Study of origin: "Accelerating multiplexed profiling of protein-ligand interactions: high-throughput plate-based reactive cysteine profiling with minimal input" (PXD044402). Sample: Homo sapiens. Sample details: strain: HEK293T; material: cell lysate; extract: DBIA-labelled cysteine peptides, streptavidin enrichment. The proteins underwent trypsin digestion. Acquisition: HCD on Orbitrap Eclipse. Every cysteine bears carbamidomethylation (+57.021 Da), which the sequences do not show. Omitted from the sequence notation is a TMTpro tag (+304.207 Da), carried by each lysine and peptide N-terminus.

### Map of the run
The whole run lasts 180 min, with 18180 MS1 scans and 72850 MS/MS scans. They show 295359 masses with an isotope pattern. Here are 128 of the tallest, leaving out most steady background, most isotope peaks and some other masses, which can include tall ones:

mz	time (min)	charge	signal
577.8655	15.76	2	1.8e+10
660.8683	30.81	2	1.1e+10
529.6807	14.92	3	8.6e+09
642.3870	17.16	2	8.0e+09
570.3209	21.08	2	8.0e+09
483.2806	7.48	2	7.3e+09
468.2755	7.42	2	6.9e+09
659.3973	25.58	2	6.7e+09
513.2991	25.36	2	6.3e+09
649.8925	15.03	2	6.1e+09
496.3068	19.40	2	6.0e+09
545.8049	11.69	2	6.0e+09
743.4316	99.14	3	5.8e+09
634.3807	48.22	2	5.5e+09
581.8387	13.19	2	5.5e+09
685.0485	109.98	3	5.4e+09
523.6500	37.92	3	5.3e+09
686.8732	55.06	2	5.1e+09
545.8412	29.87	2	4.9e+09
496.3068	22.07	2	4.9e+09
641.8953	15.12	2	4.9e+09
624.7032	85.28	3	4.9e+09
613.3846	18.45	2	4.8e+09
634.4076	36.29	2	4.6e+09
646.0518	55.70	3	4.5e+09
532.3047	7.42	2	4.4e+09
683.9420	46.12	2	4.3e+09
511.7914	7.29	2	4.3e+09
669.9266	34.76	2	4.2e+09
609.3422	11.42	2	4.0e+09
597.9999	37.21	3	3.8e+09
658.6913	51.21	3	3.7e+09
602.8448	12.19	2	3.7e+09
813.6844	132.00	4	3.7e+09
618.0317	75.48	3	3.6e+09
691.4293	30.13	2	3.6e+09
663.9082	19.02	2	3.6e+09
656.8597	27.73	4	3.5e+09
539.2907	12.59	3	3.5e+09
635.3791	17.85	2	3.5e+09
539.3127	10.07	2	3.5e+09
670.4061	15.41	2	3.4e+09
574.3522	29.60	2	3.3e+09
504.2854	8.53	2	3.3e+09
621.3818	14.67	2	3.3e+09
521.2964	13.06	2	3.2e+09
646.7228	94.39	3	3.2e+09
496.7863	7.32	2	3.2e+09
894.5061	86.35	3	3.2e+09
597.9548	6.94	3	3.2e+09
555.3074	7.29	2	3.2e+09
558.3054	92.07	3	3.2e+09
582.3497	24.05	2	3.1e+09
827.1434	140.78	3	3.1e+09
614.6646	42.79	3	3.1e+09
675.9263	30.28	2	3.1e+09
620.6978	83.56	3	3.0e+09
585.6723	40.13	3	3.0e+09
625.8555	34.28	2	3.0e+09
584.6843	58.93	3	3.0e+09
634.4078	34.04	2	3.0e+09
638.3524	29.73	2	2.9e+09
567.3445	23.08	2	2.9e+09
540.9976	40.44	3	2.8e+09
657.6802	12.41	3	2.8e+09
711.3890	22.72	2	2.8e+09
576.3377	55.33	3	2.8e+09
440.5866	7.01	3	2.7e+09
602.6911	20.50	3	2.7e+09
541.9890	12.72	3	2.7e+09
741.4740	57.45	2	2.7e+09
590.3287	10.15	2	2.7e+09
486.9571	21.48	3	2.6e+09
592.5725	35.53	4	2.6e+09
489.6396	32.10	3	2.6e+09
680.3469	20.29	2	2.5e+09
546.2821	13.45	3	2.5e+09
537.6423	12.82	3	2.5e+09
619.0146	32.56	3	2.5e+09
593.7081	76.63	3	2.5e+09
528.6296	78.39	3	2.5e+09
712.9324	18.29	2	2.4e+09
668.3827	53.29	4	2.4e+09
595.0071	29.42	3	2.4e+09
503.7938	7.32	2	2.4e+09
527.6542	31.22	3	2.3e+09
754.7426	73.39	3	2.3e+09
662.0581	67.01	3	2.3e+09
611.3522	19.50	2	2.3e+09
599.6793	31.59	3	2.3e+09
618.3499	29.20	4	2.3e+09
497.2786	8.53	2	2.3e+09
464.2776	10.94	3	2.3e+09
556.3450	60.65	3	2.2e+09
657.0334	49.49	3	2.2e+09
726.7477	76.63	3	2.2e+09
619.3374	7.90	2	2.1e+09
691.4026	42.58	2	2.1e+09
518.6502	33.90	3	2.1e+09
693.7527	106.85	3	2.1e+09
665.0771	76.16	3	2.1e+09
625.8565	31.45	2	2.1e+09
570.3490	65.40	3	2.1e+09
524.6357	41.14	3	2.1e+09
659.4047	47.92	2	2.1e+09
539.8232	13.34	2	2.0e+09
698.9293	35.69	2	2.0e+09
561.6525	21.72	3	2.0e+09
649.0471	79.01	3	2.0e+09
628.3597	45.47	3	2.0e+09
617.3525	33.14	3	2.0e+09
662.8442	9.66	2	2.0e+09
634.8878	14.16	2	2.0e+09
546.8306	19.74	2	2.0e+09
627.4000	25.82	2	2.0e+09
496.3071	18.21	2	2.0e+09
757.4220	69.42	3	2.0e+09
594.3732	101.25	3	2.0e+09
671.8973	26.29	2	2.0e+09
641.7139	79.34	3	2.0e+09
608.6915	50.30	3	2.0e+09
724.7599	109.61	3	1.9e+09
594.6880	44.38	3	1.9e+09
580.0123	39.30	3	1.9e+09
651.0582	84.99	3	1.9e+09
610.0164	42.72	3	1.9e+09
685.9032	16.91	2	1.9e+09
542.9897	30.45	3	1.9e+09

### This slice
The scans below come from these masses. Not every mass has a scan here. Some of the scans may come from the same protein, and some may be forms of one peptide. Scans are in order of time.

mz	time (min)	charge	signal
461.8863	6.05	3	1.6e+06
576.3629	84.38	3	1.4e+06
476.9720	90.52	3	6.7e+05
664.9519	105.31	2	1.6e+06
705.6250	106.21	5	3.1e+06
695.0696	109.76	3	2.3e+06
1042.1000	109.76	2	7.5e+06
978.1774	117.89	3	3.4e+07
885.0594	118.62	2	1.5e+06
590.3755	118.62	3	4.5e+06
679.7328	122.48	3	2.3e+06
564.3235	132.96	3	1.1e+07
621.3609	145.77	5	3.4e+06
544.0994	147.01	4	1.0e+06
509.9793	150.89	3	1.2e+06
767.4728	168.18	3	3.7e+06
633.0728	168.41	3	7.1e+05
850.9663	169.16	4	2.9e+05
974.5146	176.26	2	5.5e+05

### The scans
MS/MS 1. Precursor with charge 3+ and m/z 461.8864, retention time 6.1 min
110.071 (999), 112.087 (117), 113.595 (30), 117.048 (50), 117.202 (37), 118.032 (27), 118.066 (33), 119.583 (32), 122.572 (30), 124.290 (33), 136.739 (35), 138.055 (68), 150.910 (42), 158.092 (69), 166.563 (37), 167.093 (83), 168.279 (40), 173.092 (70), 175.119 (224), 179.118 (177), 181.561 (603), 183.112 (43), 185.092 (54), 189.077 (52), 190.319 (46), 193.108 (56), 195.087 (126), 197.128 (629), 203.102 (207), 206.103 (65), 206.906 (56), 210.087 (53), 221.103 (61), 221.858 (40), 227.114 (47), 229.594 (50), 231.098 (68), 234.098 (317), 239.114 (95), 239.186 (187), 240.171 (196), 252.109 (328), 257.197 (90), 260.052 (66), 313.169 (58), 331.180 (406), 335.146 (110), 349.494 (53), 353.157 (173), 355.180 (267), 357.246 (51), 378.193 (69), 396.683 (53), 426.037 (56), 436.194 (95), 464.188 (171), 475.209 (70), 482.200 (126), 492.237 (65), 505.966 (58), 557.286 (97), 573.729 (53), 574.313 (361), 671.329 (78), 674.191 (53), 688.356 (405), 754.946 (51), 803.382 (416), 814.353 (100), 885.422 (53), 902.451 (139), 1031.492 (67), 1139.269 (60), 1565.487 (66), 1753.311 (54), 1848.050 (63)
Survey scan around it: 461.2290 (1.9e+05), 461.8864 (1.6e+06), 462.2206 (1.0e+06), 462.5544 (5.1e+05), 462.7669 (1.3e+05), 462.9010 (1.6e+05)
Leading candidate: unknown

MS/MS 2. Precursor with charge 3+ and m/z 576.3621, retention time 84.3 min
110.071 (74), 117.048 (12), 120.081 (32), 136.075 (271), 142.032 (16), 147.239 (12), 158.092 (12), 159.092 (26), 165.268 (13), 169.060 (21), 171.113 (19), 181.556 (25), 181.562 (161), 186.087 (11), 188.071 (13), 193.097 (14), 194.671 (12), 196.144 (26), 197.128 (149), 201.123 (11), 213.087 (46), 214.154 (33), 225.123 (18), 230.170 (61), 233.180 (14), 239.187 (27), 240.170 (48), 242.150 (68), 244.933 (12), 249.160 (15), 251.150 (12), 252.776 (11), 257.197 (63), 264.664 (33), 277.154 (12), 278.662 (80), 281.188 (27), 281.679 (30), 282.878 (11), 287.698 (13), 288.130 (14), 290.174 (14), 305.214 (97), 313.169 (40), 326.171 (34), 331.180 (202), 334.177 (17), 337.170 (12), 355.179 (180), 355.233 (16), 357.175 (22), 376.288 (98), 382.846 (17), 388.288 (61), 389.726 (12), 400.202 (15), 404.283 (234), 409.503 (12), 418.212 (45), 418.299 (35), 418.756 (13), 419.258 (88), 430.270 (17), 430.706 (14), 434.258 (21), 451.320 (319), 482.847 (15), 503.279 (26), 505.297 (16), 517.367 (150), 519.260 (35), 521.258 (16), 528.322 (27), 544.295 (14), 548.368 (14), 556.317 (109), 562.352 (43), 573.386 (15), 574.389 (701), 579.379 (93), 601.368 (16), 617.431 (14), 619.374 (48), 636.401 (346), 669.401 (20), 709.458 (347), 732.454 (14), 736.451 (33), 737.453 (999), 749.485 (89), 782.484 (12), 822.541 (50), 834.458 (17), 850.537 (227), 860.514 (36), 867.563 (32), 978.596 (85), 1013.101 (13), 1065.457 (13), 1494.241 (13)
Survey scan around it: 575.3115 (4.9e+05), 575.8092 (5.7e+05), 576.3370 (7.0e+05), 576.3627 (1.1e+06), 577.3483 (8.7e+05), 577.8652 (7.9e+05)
Leading candidate: VLGYIQLGQK
Confidence: 0.99
From: Aldehyde dehydrogenase X, mitochondrial (ALDH1B1, P30837)
Identified fragments: 451.320 -> y1 | 579.379 -> y2 | 636.401 -> y3 | 749.485 -> y4 | 404.283 -> b1 | 517.367 -> b2 | 574.389 -> b3 | 737.453 -> b4 | 850.537 -> b5 | 978.596 -> b6 | 562.352 -> y2-NH3 | 281.679 -> y2-NH3++ | 619.374 -> y3-NH3 | 732.454 -> y4-NH3 | 860.514 -> y5-NH3 | 376.288 -> a1 | 709.458 -> a4 | 822.541 -> a5 | 158.092 -> GQ-CO internal | 171.113 -> LG internal | 186.087 -> GQ internal | 214.154 -> IQ-CO internal | 242.150 -> IQ internal | 249.160 -> YI-CO internal | 277.154 -> YI internal | 334.177 -> LGY internal | 355.233 -> IQL internal | 136.075 -> imm(Y) | 305.214 -> whole tag

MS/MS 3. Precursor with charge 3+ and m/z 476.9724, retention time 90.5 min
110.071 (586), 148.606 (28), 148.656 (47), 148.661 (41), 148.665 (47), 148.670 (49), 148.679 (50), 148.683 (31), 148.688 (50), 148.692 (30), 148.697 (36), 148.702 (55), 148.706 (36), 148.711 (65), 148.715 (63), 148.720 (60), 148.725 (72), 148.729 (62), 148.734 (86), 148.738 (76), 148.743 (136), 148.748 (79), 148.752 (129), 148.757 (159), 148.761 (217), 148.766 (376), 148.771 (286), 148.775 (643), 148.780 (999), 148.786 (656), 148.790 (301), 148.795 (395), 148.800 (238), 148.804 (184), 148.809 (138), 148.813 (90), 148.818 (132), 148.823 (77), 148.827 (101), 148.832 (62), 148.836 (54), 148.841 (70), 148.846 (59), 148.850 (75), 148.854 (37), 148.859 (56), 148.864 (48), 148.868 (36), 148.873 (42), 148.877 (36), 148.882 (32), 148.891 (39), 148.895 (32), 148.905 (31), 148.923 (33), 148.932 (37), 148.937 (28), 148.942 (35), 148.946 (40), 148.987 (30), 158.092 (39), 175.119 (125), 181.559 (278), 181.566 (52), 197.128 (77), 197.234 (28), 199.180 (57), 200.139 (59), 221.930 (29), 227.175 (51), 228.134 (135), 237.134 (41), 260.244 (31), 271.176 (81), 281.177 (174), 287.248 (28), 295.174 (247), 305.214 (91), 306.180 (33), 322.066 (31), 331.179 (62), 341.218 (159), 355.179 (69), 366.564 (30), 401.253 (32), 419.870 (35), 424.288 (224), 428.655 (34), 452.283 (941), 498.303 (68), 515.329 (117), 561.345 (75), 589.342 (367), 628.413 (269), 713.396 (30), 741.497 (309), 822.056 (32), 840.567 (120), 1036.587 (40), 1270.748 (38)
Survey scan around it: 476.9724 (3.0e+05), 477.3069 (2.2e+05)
Leading candidate: FHVLLNILR
Confidence: 0.99
From: SKA complex subunit 1 (SKA1, Q96BD8)
Identified fragments: 175.119 -> y1 | 515.329 -> y4 | 628.413 -> y5 | 741.497 -> y6 | 840.567 -> y7 | 452.283 -> b1 | 589.342 -> b2 | 295.174 -> b2++ | 401.253 -> b4++ | 158.092 -> y1-NH3 | 271.176 -> y2-NH3 | 498.303 -> y4-NH3 | 424.288 -> a1 | 561.345 -> a2 | 341.218 -> LLN internal | 110.071 -> imm(H) | 305.214 -> whole tag

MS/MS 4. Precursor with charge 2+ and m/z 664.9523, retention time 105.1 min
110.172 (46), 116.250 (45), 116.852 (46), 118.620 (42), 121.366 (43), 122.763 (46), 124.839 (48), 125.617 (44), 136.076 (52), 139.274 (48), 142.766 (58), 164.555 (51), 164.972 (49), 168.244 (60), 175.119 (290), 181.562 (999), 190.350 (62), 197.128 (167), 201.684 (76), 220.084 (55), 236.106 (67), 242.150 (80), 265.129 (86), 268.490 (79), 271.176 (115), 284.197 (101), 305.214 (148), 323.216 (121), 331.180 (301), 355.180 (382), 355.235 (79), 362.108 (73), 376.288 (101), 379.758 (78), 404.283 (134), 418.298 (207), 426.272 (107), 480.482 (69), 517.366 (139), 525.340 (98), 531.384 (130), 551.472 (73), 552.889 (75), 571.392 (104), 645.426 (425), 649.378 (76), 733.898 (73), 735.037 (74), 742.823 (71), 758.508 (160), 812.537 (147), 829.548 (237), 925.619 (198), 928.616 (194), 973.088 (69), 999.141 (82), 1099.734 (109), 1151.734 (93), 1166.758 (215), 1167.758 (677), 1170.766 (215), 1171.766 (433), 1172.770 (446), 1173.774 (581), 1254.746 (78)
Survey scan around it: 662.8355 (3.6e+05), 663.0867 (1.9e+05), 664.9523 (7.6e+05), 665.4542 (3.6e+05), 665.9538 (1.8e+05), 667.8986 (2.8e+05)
Leading candidate: VLQIAVILR
Confidence: 0.99
From: AT-rich interactive domain-containing protein 2 (ARID2, Q68CP9)
Identified fragments: 175.119 -> y1 | 571.392 -> y5 | 812.537 -> y7 | 925.619 -> y8 | 404.283 -> b1 | 517.366 -> b2 | 645.426 -> b3 | 758.508 -> b4 | 829.548 -> b5 | 928.616 -> b6 | 271.176 -> y2-NH3 | 376.288 -> a1 | 284.197 -> IAV internal | 355.235 -> LQI internal | 426.272 -> LQIA internal | 305.214 -> whole tag

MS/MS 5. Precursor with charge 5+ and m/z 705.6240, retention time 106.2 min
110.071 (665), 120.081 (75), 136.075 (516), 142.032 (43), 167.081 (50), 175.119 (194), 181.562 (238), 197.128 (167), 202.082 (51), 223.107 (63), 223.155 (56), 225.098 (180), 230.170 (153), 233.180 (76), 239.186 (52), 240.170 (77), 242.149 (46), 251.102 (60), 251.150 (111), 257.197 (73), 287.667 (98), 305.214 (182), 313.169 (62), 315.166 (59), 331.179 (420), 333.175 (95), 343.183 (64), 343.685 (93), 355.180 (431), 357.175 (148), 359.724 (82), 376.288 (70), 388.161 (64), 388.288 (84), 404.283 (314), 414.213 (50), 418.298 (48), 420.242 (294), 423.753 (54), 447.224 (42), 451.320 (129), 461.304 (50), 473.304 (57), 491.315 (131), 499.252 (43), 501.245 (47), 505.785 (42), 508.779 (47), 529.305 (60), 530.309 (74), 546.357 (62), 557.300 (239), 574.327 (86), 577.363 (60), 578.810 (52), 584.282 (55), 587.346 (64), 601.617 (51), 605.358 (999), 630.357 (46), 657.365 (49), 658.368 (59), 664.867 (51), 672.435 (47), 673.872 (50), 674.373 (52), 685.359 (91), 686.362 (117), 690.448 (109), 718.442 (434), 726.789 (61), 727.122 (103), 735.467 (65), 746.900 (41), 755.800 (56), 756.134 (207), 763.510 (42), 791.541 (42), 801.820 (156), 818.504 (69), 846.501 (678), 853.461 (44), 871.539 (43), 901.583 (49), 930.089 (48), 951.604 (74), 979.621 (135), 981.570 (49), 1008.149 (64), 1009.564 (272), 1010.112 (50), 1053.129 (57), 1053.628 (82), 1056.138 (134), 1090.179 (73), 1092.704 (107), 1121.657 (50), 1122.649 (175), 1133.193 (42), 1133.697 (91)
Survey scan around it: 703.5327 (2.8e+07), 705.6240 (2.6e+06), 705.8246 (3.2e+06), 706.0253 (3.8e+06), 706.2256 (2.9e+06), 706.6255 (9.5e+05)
Leading candidate: VSNLQYLHSYLTYIKLSTAIKR
Confidence: 0.99
From: Signal recognition particle subunit SRP68 (SRP68, Q9UHB9)
Identified fragments: 175.119 -> y1 | 791.541 -> y4 | 979.621 -> y6 | 1092.704 -> y7 | 951.604 -> y11++ | 1008.149 -> y12++ | 672.435 -> y12+++ | 726.789 -> y13+++ | 1133.193 -> y14++ | 755.800 -> y14+++ | 404.283 -> b1 | 491.315 -> b2 | 605.358 -> b3 | 718.442 -> b4 | 846.501 -> b5 | 1009.564 -> b6 | 1122.649 -> b7 | 630.357 -> b8++ | 673.872 -> b9++ | 473.304 -> b2-H2O | 587.346 -> b3-H2O | 664.867 -> b9-H2O++ | 853.461 -> b12-H2O++ | 376.288 -> a1 | 577.363 -> a3 | 690.448 -> a4 | 818.504 -> a5 | 981.570 -> a6 | 202.082 -> SN internal | 223.107 -> SY-CO internal | 223.155 -> LH-CO internal | 225.098 -> HS internal | 242.149 -> LQ internal | 251.102 -> SY internal | 251.150 -> LH internal | 315.166 -> SNL internal | 388.161 -> HSY internal | 414.213 -> YLH internal | 501.245 -> YLHS internal | 110.071 -> imm(H) | 136.075 -> imm(Y) | 305.214 -> whole tag | 674.373 -> b9++ 13C | 727.122 -> y13+++ 13C | 1133.697 -> y14++ 13C

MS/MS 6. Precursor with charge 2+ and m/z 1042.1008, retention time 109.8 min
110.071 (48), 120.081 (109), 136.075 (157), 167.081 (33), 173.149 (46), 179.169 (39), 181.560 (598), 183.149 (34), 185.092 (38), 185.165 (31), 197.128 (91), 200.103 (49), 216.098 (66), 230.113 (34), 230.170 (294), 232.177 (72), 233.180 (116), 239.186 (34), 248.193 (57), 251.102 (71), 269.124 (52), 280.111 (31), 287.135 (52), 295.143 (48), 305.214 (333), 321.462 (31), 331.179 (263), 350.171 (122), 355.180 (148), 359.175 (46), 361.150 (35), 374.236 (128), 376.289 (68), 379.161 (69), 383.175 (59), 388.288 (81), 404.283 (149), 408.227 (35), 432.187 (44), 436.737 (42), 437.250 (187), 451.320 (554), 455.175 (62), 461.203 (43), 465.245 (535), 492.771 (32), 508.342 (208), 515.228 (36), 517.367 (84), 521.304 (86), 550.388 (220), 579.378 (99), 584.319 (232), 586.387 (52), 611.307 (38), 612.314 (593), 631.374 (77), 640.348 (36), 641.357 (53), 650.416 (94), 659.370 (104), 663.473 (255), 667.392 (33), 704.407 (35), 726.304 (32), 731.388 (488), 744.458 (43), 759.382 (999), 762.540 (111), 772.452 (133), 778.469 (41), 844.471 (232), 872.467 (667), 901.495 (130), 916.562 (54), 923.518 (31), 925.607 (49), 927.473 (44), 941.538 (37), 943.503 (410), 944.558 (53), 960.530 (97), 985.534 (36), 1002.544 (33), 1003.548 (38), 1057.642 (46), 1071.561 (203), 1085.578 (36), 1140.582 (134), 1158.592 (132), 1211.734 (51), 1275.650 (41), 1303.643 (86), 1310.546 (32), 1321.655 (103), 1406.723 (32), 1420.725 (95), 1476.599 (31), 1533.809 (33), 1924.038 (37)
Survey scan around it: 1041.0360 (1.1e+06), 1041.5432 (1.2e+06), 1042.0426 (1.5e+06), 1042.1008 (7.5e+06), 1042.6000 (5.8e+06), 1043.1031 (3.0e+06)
Leading candidate: CFFIAQSYVLVK
Confidence: 0.99
From: Signal recognition particle subunit SRP68 (SRP68, Q9UHB9)
Identified fragments: 451.320 -> y1 | 550.388 -> y2 | 663.473 -> y3 | 762.540 -> y4 | 925.607 -> y5 | 1211.734 -> y8 | 465.245 -> b1 | 612.314 -> b2 | 759.382 -> b3 | 872.467 -> b4 | 943.503 -> b5 | 1071.561 -> b6 | 1158.592 -> b7 | 1321.655 -> b8 | 1420.725 -> b9 | 1533.809 -> b10 | 1140.582 -> b7-H2O | 1303.643 -> b8-H2O | 437.250 -> a1 | 584.319 -> a2 | 731.388 -> a3 | 844.471 -> a4 | 200.103 -> AQ internal | 216.098 -> QS internal | 251.102 -> SY internal | 269.124 -> AQS-H2O internal | 287.135 -> AQS internal | 295.143 -> FF internal | 350.171 -> SYV internal | 361.150 -> QSY-H2O internal | 379.161 -> QSY internal | 408.227 -> FFI internal | 120.081 -> imm(F) | 136.075 -> imm(Y) | 305.214 -> whole tag

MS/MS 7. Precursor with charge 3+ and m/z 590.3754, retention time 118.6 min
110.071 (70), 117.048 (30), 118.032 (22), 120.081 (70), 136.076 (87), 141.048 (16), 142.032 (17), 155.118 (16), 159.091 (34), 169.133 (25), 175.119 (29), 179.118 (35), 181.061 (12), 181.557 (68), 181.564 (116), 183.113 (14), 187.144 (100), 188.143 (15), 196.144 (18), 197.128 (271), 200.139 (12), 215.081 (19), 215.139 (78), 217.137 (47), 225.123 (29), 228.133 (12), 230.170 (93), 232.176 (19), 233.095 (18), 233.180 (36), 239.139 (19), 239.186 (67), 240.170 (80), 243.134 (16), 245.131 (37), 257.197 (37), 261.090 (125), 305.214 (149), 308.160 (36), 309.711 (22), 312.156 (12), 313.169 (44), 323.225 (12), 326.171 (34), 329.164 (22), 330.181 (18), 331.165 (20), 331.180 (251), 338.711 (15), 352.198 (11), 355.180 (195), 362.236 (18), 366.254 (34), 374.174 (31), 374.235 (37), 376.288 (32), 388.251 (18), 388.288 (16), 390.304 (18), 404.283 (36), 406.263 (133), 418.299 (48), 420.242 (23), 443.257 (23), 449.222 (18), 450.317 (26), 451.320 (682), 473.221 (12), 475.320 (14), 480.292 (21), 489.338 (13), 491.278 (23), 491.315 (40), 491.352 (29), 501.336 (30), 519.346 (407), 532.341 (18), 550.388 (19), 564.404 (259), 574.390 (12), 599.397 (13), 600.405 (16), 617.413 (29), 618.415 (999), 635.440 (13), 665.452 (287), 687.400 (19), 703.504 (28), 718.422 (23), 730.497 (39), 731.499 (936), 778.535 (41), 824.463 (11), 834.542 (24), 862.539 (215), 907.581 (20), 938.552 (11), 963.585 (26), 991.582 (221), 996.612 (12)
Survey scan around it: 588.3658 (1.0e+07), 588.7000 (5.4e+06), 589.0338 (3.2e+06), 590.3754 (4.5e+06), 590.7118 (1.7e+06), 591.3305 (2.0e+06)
Leading candidate: TLVLMEITIK
Confidence: 0.99
From: Telomere-associated protein RIF1 (RIF1, Q5UIP0)
Identified fragments: 451.320 -> y1 | 564.404 -> y2 | 665.452 -> y3 | 778.535 -> y4 | 907.581 -> y5 | 406.263 -> b1 | 519.346 -> b2 | 618.415 -> b3 | 731.499 -> b4 | 862.539 -> b5 | 991.582 -> b6 | 501.336 -> b2-H2O | 600.405 -> b3-H2O | 491.352 -> a2 | 703.504 -> a4 | 834.542 -> a5 | 963.585 -> a6 | 187.144 -> IT-CO internal | 197.128 -> IT-H2O internal | 215.139 -> IT internal | 217.137 -> LM-CO internal | 225.123 -> EI-H2O internal | 233.095 -> ME-CO internal | 243.134 -> EI internal | 245.131 -> LM internal | 261.090 -> ME internal | 374.174 -> LME internal | 305.214 -> whole tag

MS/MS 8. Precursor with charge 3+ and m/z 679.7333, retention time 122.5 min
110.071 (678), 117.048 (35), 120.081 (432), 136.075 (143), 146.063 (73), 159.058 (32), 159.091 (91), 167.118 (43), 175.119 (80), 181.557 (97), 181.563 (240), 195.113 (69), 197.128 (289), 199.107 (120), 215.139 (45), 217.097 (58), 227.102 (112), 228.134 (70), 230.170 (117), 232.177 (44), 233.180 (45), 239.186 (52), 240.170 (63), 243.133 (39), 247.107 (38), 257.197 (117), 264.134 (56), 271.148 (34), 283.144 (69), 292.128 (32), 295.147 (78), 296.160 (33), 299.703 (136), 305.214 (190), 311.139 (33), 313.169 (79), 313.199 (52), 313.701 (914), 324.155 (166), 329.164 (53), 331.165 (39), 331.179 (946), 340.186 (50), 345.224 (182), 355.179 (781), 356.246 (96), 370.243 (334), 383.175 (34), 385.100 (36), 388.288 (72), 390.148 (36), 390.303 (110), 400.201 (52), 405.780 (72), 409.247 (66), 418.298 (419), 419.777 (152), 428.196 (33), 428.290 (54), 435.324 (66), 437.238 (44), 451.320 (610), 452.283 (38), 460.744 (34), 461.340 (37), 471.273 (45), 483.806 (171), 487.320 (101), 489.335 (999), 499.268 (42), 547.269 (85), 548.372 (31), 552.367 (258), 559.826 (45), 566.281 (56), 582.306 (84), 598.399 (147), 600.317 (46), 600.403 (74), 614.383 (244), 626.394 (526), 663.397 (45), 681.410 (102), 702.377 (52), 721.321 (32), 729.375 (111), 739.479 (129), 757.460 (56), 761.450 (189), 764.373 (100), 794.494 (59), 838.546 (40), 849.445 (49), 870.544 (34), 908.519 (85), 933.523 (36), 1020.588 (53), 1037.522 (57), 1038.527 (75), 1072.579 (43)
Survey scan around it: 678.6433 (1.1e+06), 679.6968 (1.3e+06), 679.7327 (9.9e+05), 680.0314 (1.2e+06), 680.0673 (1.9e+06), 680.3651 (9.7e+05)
Leading candidate: IAHLVQYFFYK
Confidence: 0.99
From: Phospholipid-transporting ATPase IG (ATP11C, Q8NB49)
Identified fragments: 451.320 -> y1 | 614.383 -> y2 | 761.450 -> y3 | 908.519 -> y4 | 418.298 -> b1 | 489.335 -> b2 | 626.394 -> b3 | 313.701 -> b3++ | 739.479 -> b4 | 370.243 -> b4++ | 838.546 -> b5 | 419.777 -> b5++ | 483.806 -> b6++ | 390.303 -> a1 | 461.340 -> a2 | 598.399 -> a3 | 228.134 -> VQ internal | 264.134 -> QY-CO internal | 283.144 -> YF-CO internal | 292.128 -> QY internal | 311.139 -> YF internal | 110.071 -> imm(H) | 120.081 -> imm(F) | 136.075 -> imm(Y) | 305.214 -> whole tag

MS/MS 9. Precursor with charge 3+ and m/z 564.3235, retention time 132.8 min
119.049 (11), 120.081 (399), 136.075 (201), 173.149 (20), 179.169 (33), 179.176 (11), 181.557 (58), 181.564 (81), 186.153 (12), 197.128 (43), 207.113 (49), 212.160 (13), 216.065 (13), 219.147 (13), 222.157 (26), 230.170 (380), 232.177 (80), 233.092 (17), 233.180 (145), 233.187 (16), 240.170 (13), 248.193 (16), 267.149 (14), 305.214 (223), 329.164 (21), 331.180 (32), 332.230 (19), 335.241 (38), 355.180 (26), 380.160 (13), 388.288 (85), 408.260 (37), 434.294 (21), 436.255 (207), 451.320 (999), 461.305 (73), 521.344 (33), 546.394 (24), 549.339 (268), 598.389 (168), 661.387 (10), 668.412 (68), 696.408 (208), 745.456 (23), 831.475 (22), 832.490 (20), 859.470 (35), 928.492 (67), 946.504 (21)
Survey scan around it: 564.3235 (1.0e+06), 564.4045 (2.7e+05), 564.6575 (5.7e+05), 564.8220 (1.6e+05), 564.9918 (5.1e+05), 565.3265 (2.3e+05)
Leading candidate: MLFYSFFK
Confidence: 0.99
From: U6 snRNA-associated Sm-like protein LSm2 (LSM2, Q9Y333)
Identified fragments: 451.320 -> y1 | 598.389 -> y2 | 745.456 -> y3 | 832.490 -> y4 | 436.255 -> b1 | 549.339 -> b2 | 696.408 -> b3 | 859.470 -> b4 | 946.504 -> b5 | 434.294 -> y1-NH3 | 928.492 -> b5-H2O | 408.260 -> a1 | 521.344 -> a2 | 668.412 -> a3 | 831.475 -> a4 | 120.081 -> imm(F) | 136.075 -> imm(Y) | 305.214 -> whole tag

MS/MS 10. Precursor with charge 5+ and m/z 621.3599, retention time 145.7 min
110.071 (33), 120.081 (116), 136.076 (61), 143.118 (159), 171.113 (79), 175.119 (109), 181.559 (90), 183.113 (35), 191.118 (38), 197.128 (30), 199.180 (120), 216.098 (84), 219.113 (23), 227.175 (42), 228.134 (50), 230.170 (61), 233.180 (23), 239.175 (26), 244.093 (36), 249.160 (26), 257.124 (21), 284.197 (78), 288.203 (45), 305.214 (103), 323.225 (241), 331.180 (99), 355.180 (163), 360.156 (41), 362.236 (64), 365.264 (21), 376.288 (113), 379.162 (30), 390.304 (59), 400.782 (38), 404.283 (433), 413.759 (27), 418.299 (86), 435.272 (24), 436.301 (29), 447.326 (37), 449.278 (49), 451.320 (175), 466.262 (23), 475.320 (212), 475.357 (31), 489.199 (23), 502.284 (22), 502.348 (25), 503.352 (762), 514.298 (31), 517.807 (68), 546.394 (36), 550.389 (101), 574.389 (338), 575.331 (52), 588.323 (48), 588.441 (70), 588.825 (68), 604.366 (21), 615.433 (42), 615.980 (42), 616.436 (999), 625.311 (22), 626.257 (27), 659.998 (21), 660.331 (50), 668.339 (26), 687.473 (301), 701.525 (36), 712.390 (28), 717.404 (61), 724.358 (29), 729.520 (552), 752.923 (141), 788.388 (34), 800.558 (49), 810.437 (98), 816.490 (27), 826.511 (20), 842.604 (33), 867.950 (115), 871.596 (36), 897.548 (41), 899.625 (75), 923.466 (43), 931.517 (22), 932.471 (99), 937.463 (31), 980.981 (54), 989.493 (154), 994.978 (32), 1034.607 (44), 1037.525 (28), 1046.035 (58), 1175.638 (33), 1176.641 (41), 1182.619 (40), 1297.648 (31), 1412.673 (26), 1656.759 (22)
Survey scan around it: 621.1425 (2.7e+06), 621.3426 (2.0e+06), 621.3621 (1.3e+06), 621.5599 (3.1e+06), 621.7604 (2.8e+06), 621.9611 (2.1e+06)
Leading candidate: LTDISVTDPEKYPHM(+15.99)LSVK selected as M+1
Confidence: 0.30
Other possibilities: VAVSDMKKDFESCLGAK selected as M+1, 0.05; something unlisted, 0.65
From: U6 snRNA-associated Sm-like protein LSm2 (LSM2, Q9Y333), if the peptide is right
Identified fragments, assuming the first: 451.320 -> y1 | 550.389 -> y2 | 897.548 -> y5 | 449.278 -> y5++ | 517.807 -> y6++ | 418.299 -> b1 | 1034.607 -> b7 | 1176.641 -> b15++ | 816.490 -> b5-H2O | 390.304 -> a1 | 110.071 -> imm(H) | 136.076 -> imm(Y) | 305.214 -> whole tag

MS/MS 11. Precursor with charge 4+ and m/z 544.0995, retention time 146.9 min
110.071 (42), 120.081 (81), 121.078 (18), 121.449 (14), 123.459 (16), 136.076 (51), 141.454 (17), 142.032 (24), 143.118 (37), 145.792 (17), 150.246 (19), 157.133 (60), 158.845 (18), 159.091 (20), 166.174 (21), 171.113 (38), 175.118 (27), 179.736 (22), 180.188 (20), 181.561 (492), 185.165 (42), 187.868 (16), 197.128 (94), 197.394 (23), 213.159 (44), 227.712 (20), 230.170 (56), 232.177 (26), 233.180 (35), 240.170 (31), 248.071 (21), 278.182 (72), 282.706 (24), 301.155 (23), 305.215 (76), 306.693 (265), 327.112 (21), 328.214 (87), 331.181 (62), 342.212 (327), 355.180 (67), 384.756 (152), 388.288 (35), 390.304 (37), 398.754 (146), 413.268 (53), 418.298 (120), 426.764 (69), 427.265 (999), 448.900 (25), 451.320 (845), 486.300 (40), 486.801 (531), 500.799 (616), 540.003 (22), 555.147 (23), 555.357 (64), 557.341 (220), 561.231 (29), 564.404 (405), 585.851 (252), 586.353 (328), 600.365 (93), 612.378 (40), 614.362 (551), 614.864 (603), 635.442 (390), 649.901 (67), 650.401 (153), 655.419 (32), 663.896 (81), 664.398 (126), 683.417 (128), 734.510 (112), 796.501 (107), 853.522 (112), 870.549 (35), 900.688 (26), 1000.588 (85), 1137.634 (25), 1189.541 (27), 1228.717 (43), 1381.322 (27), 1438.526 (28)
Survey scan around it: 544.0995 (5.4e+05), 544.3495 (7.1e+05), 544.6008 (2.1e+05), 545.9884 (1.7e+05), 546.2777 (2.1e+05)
Leading candidate: IHGALGFLGGVLVALK
Confidence: 0.99
From: Transmembrane protein 115 (TMEM115, Q12893)
Identified fragments: 451.320 -> y1 | 564.404 -> y2 | 282.706 -> y2++ | 635.442 -> y3 | 734.510 -> y4 | 418.298 -> b1 | 555.357 -> b2 | 278.182 -> b2++ | 612.378 -> b3 | 306.693 -> b3++ | 683.417 -> b4 | 342.212 -> b4++ | 796.501 -> b5 | 398.754 -> b5++ | 853.522 -> b6 | 427.265 -> b6++ | 1000.588 -> b7 | 500.799 -> b7++ | 557.341 -> b8++ | 585.851 -> b9++ | 614.362 -> b10++ | 663.896 -> b11++ | 390.304 -> a1 | 655.419 -> a4 | 143.118 -> LG-CO internal | 171.113 -> LG internal | 185.165 -> VL-CO internal | 213.159 -> VL internal | 110.071 -> imm(H) | 120.081 -> imm(F) | 305.215 -> whole tag | 586.353 -> b9++ 13C | 614.864 -> b10++ 13C | 664.398 -> b11++ 13C

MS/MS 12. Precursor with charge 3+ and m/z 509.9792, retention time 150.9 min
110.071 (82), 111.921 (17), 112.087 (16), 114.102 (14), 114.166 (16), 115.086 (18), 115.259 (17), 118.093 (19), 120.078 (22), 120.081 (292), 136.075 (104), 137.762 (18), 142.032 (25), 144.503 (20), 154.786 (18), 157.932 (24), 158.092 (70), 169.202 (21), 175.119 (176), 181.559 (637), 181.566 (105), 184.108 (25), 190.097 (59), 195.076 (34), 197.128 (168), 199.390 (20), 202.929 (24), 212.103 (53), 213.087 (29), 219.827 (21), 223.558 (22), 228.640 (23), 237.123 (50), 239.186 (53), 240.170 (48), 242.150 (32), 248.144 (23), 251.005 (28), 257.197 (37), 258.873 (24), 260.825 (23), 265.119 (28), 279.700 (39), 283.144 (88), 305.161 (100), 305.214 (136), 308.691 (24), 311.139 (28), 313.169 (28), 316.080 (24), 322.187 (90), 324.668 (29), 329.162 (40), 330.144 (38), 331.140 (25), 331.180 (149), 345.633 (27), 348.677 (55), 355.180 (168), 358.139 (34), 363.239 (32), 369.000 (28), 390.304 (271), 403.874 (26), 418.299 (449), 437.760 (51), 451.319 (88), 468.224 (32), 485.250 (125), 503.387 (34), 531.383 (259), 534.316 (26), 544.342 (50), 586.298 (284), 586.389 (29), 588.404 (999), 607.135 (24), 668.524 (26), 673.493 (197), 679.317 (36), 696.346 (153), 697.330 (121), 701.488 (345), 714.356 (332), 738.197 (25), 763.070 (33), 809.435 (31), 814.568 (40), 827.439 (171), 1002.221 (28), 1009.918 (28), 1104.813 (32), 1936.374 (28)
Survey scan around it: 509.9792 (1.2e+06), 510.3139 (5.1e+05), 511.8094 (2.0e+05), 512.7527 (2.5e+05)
Leading candidate: ILGLLQTYFR
Confidence: 0.99
From: EP300-interacting inhibitor of differentiation 3 (EID3, Q8N140) (or a close relative)
Identified fragments: 175.119 -> y1 | 322.187 -> y2 | 485.250 -> y3 | 586.298 -> y4 | 714.356 -> y5 | 827.439 -> y6 | 418.299 -> b1 | 531.383 -> b2 | 588.404 -> b3 | 701.488 -> b4 | 814.568 -> b5 | 158.092 -> y1-NH3 | 305.161 -> y2-NH3 | 468.224 -> y3-NH3 | 696.346 -> y5-H2O | 697.330 -> y5-NH3 | 348.677 -> y5-H2O++ | 809.435 -> y6-H2O | 390.304 -> a1 | 503.387 -> a2 | 673.493 -> a4 | 237.123 -> TY-CO internal | 242.150 -> LQ internal | 265.119 -> TY internal | 283.144 -> YF-CO internal | 311.139 -> YF internal | 112.087 -> imm(R-NH3) | 120.081 -> imm(F) | 136.075 -> imm(Y) | 305.214 -> whole tag

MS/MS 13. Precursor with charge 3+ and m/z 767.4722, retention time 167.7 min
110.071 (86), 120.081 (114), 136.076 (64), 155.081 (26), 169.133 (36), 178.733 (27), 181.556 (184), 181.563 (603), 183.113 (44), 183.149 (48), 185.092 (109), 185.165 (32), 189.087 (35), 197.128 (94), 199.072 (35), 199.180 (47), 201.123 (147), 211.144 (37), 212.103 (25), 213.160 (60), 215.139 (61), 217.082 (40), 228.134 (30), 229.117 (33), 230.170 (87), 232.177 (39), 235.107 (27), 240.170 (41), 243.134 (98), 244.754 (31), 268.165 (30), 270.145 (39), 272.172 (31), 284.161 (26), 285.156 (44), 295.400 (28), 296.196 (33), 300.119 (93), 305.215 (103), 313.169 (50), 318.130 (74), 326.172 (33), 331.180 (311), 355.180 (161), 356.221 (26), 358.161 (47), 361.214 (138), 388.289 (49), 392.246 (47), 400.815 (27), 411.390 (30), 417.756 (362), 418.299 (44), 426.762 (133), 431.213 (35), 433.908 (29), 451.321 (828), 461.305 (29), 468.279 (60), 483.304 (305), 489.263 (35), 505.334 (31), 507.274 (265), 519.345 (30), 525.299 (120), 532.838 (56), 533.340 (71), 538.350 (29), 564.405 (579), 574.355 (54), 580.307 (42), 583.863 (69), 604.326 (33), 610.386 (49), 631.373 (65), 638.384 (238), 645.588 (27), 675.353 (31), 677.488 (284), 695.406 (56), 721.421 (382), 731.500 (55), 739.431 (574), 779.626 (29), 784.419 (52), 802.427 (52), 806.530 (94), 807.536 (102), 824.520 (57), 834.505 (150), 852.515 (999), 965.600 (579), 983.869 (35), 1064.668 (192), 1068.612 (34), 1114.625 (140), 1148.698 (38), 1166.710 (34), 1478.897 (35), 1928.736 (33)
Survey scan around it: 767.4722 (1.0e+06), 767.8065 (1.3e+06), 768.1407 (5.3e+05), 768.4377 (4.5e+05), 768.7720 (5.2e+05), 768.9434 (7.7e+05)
Leading candidate: YGLTLLVTTDLELIK
Confidence: 0.99
From: Mitotic spindle assembly checkpoint protein MAD2A (MAD2L1, Q13257)
Identified fragments: 451.321 -> y1 | 564.405 -> y2 | 677.488 -> y3 | 806.530 -> y4 | 468.279 -> b1 | 525.299 -> b2 | 638.384 -> b3 | 739.431 -> b4 | 852.515 -> b5 | 965.600 -> b6 | 1064.668 -> b7 | 721.421 -> b4-H2O | 834.505 -> b5-H2O | 610.386 -> a3 | 824.520 -> a5 | 183.113 -> VT-H2O internal | 185.165 -> LV-CO internal | 189.087 -> TD-CO internal | 197.128 -> LT-H2O internal | 199.072 -> TD-H2O internal | 201.123 -> VT internal | 213.160 -> LV internal | 215.139 -> LT internal | 217.082 -> TD internal | 229.117 -> DL internal | 243.134 -> LE internal | 300.119 -> TTD-H2O internal | 318.130 -> TTD internal | 356.221 -> LEL internal | 358.161 -> DLE internal | 431.213 -> TTDL internal | 136.076 -> imm(Y) | 305.215 -> whole tag

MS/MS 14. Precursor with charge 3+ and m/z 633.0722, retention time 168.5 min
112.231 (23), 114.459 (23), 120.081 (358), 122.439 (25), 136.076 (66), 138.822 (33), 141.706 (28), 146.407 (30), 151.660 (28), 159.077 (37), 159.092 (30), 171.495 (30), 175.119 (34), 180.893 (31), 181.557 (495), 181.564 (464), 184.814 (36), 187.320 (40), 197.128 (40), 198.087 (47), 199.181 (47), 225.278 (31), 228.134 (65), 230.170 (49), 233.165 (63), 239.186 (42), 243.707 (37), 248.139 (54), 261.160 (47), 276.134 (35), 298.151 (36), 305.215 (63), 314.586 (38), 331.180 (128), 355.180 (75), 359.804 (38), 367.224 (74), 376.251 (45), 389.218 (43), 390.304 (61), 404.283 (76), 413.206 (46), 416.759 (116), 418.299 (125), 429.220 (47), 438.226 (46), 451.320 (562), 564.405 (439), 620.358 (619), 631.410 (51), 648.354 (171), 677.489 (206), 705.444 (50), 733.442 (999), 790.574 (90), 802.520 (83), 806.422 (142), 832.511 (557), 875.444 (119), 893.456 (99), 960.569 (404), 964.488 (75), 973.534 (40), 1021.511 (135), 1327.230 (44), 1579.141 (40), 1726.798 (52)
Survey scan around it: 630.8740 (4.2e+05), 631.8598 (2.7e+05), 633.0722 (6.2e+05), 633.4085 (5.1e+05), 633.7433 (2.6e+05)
Leading candidate: VSELVQFLLIK
Confidence: 0.99
From: Non-structural maintenance of chromosomes element 3 homolog (NSMCE3, Q96MG7)
Identified fragments: 451.320 -> y1 | 564.405 -> y2 | 677.489 -> y3 | 790.574 -> y4 | 404.283 -> b1 | 620.358 -> b3 | 733.442 -> b4 | 832.511 -> b5 | 960.569 -> b6 | 705.444 -> a4 | 228.134 -> VQ internal | 233.165 -> FL-CO internal | 248.139 -> QF-CO internal | 261.160 -> FL internal | 276.134 -> QF internal | 389.218 -> QFL internal | 120.081 -> imm(F) | 305.215 -> whole tag

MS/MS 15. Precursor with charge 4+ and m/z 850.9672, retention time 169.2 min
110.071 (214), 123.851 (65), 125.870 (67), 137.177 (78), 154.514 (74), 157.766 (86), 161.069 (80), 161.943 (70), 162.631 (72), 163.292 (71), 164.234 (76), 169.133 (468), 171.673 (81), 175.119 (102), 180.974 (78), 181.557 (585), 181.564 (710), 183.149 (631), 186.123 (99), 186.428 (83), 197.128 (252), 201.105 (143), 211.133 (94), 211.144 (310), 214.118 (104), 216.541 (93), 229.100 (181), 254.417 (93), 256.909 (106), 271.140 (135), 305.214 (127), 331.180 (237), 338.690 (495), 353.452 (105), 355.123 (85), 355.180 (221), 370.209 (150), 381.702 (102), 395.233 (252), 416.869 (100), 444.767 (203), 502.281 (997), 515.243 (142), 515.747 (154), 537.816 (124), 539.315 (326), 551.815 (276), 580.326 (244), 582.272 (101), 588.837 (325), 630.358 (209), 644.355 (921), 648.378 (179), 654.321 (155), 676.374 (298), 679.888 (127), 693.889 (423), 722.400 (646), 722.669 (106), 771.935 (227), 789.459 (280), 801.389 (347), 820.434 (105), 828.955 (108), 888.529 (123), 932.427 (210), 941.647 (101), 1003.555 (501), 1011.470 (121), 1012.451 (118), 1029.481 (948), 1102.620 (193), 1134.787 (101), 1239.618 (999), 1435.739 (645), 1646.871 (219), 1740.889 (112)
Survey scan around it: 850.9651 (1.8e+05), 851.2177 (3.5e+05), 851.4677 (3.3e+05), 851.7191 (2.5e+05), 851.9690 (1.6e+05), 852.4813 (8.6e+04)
Leading candidate: YAHLVDVGQVGVNVPIPVPLPMFSFTGSR
Confidence: 0.99
From: Methylmalonate-semialdehyde/malonate-semialdehyde dehydrogenase [acylating], mitochondrial (ALDH6A1, Q02252)
Identified fragments: 175.119 -> y1 | 654.321 -> y6 | 801.389 -> y7 | 932.427 -> y8 | 1029.481 -> y9 | 515.243 -> y9++ | 1239.618 -> y11 | 1435.739 -> y13 | 539.315 -> b2 | 676.374 -> b3 | 338.690 -> b3++ | 789.459 -> b4 | 395.233 -> b4++ | 888.529 -> b5 | 444.767 -> b5++ | 1003.555 -> b6 | 502.281 -> b6++ | 1102.620 -> b7 | 551.815 -> b7++ | 580.326 -> b8++ | 644.355 -> b9++ | 693.889 -> b10++ | 722.400 -> b11++ | 771.935 -> b12++ | 828.955 -> b13++ | 1011.470 -> y9-H2O | 1012.451 -> y9-NH3 | 820.434 -> b13-NH3++ | 648.378 -> a3 | 169.133 -> VP-CO internal | 183.149 -> PI-CO internal | 186.123 -> VN-CO internal | 197.128 -> VP internal | 201.105 -> PM-CO internal | 211.144 -> PI internal | 214.118 -> VN internal | 229.100 -> PM internal | 271.140 -> GVN internal | 370.209 -> VGVN internal | 110.071 -> imm(H) | 305.214 -> whole tag | 515.747 -> y9++ 13C

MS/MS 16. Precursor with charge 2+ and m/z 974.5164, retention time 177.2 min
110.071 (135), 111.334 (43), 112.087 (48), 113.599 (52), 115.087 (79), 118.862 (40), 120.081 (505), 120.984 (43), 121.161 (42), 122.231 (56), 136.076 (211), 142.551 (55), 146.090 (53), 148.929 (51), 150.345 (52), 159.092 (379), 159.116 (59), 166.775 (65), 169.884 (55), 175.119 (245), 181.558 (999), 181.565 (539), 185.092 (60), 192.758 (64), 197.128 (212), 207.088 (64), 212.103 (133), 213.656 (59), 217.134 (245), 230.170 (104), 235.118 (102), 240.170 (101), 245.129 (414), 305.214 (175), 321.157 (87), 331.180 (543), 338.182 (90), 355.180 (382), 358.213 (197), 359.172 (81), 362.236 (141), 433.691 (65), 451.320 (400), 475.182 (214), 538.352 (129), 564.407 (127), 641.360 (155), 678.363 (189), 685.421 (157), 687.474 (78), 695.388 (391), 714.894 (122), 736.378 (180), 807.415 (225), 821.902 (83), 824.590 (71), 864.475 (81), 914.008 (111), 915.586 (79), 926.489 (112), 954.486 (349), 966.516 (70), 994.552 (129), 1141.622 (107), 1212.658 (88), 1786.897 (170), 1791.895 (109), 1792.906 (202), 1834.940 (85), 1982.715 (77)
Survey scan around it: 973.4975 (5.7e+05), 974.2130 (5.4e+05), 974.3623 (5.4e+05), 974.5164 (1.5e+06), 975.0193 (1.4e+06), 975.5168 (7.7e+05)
Leading candidate: GWGMAFWIPFIYR
Confidence: 0.85
Other possibilities: something unlisted, 0.15
From: Ribonucleases P/MRP protein subunit POP1 (POP1, Q99575)
Identified fragments: 175.119 -> y1 | 338.182 -> y2 | 695.388 -> y5 | 994.552 -> y7 | 1141.622 -> y8 | 1212.658 -> y9 | 362.236 -> b1 | 736.378 -> b4 | 807.415 -> b5 | 954.486 -> b6 | 321.157 -> y2-NH3 | 678.363 -> y5-NH3 | 926.489 -> a6 | 358.213 -> IPF internal | 112.087 -> imm(R-NH3) | 120.081 -> imm(F) | 136.076 -> imm(Y) | 159.092 -> imm(W) | 305.214 -> whole tag

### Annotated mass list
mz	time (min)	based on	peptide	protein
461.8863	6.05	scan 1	unassigned	-
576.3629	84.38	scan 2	VLGYIQLGQK	ALDH1B1
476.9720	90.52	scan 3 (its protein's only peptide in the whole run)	FHVLLNILR	SKA1 (rests on one peptide)
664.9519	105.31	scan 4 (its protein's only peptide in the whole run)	VLQIAVILR	ARID2 (rests on one peptide)
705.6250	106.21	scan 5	VSNLQYLHSYLTYIKLSTAIKR	SRP68
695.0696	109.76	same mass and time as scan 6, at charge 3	CFFIAQSYVLVK	SRP68
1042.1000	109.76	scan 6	CFFIAQSYVLVK	SRP68
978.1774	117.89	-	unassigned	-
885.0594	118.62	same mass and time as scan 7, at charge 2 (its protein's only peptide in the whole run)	TLVLMEITIK	RIF1 (rests on one peptide)
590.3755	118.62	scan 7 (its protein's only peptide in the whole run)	TLVLMEITIK	RIF1 (rests on one peptide)
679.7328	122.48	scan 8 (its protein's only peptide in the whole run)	IAHLVQYFFYK	ATP11C (rests on one peptide)
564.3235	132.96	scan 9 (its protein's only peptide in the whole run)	MLFYSFFK	LSM2 (rests on one peptide)
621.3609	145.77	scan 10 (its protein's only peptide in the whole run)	LTDISVTDPEKYPHM(+15.99)LSVK selected as M+1 (only a guess)	LSM2, if the peptide is right (rests on one peptide)
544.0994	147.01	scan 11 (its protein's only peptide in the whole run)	IHGALGFLGGVLVALK	TMEM115 (rests on one peptide)
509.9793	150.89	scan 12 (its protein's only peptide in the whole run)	ILGLLQTYFR	EID3 (or a close relative) (rests on one peptide)
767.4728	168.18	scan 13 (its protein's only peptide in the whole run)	YGLTLLVTTDLELIK	MAD2L1 (rests on one peptide)
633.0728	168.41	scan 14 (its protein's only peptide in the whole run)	VSELVQFLLIK	NSMCE3 (rests on one peptide)
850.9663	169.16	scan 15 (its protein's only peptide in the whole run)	YAHLVDVGQVGVNVPIPVPLPMFSFTGSR	ALDH6A1 (rests on one peptide)
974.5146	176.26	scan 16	GWGMAFWIPFIYR	POP1

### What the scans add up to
- Scans 5 and 6: 2 peptides of Signal recognition particle subunit SRP68 (SRP68, Q9UHB9). These scans cover residues 373-394 and 466-477 of its 627 residues.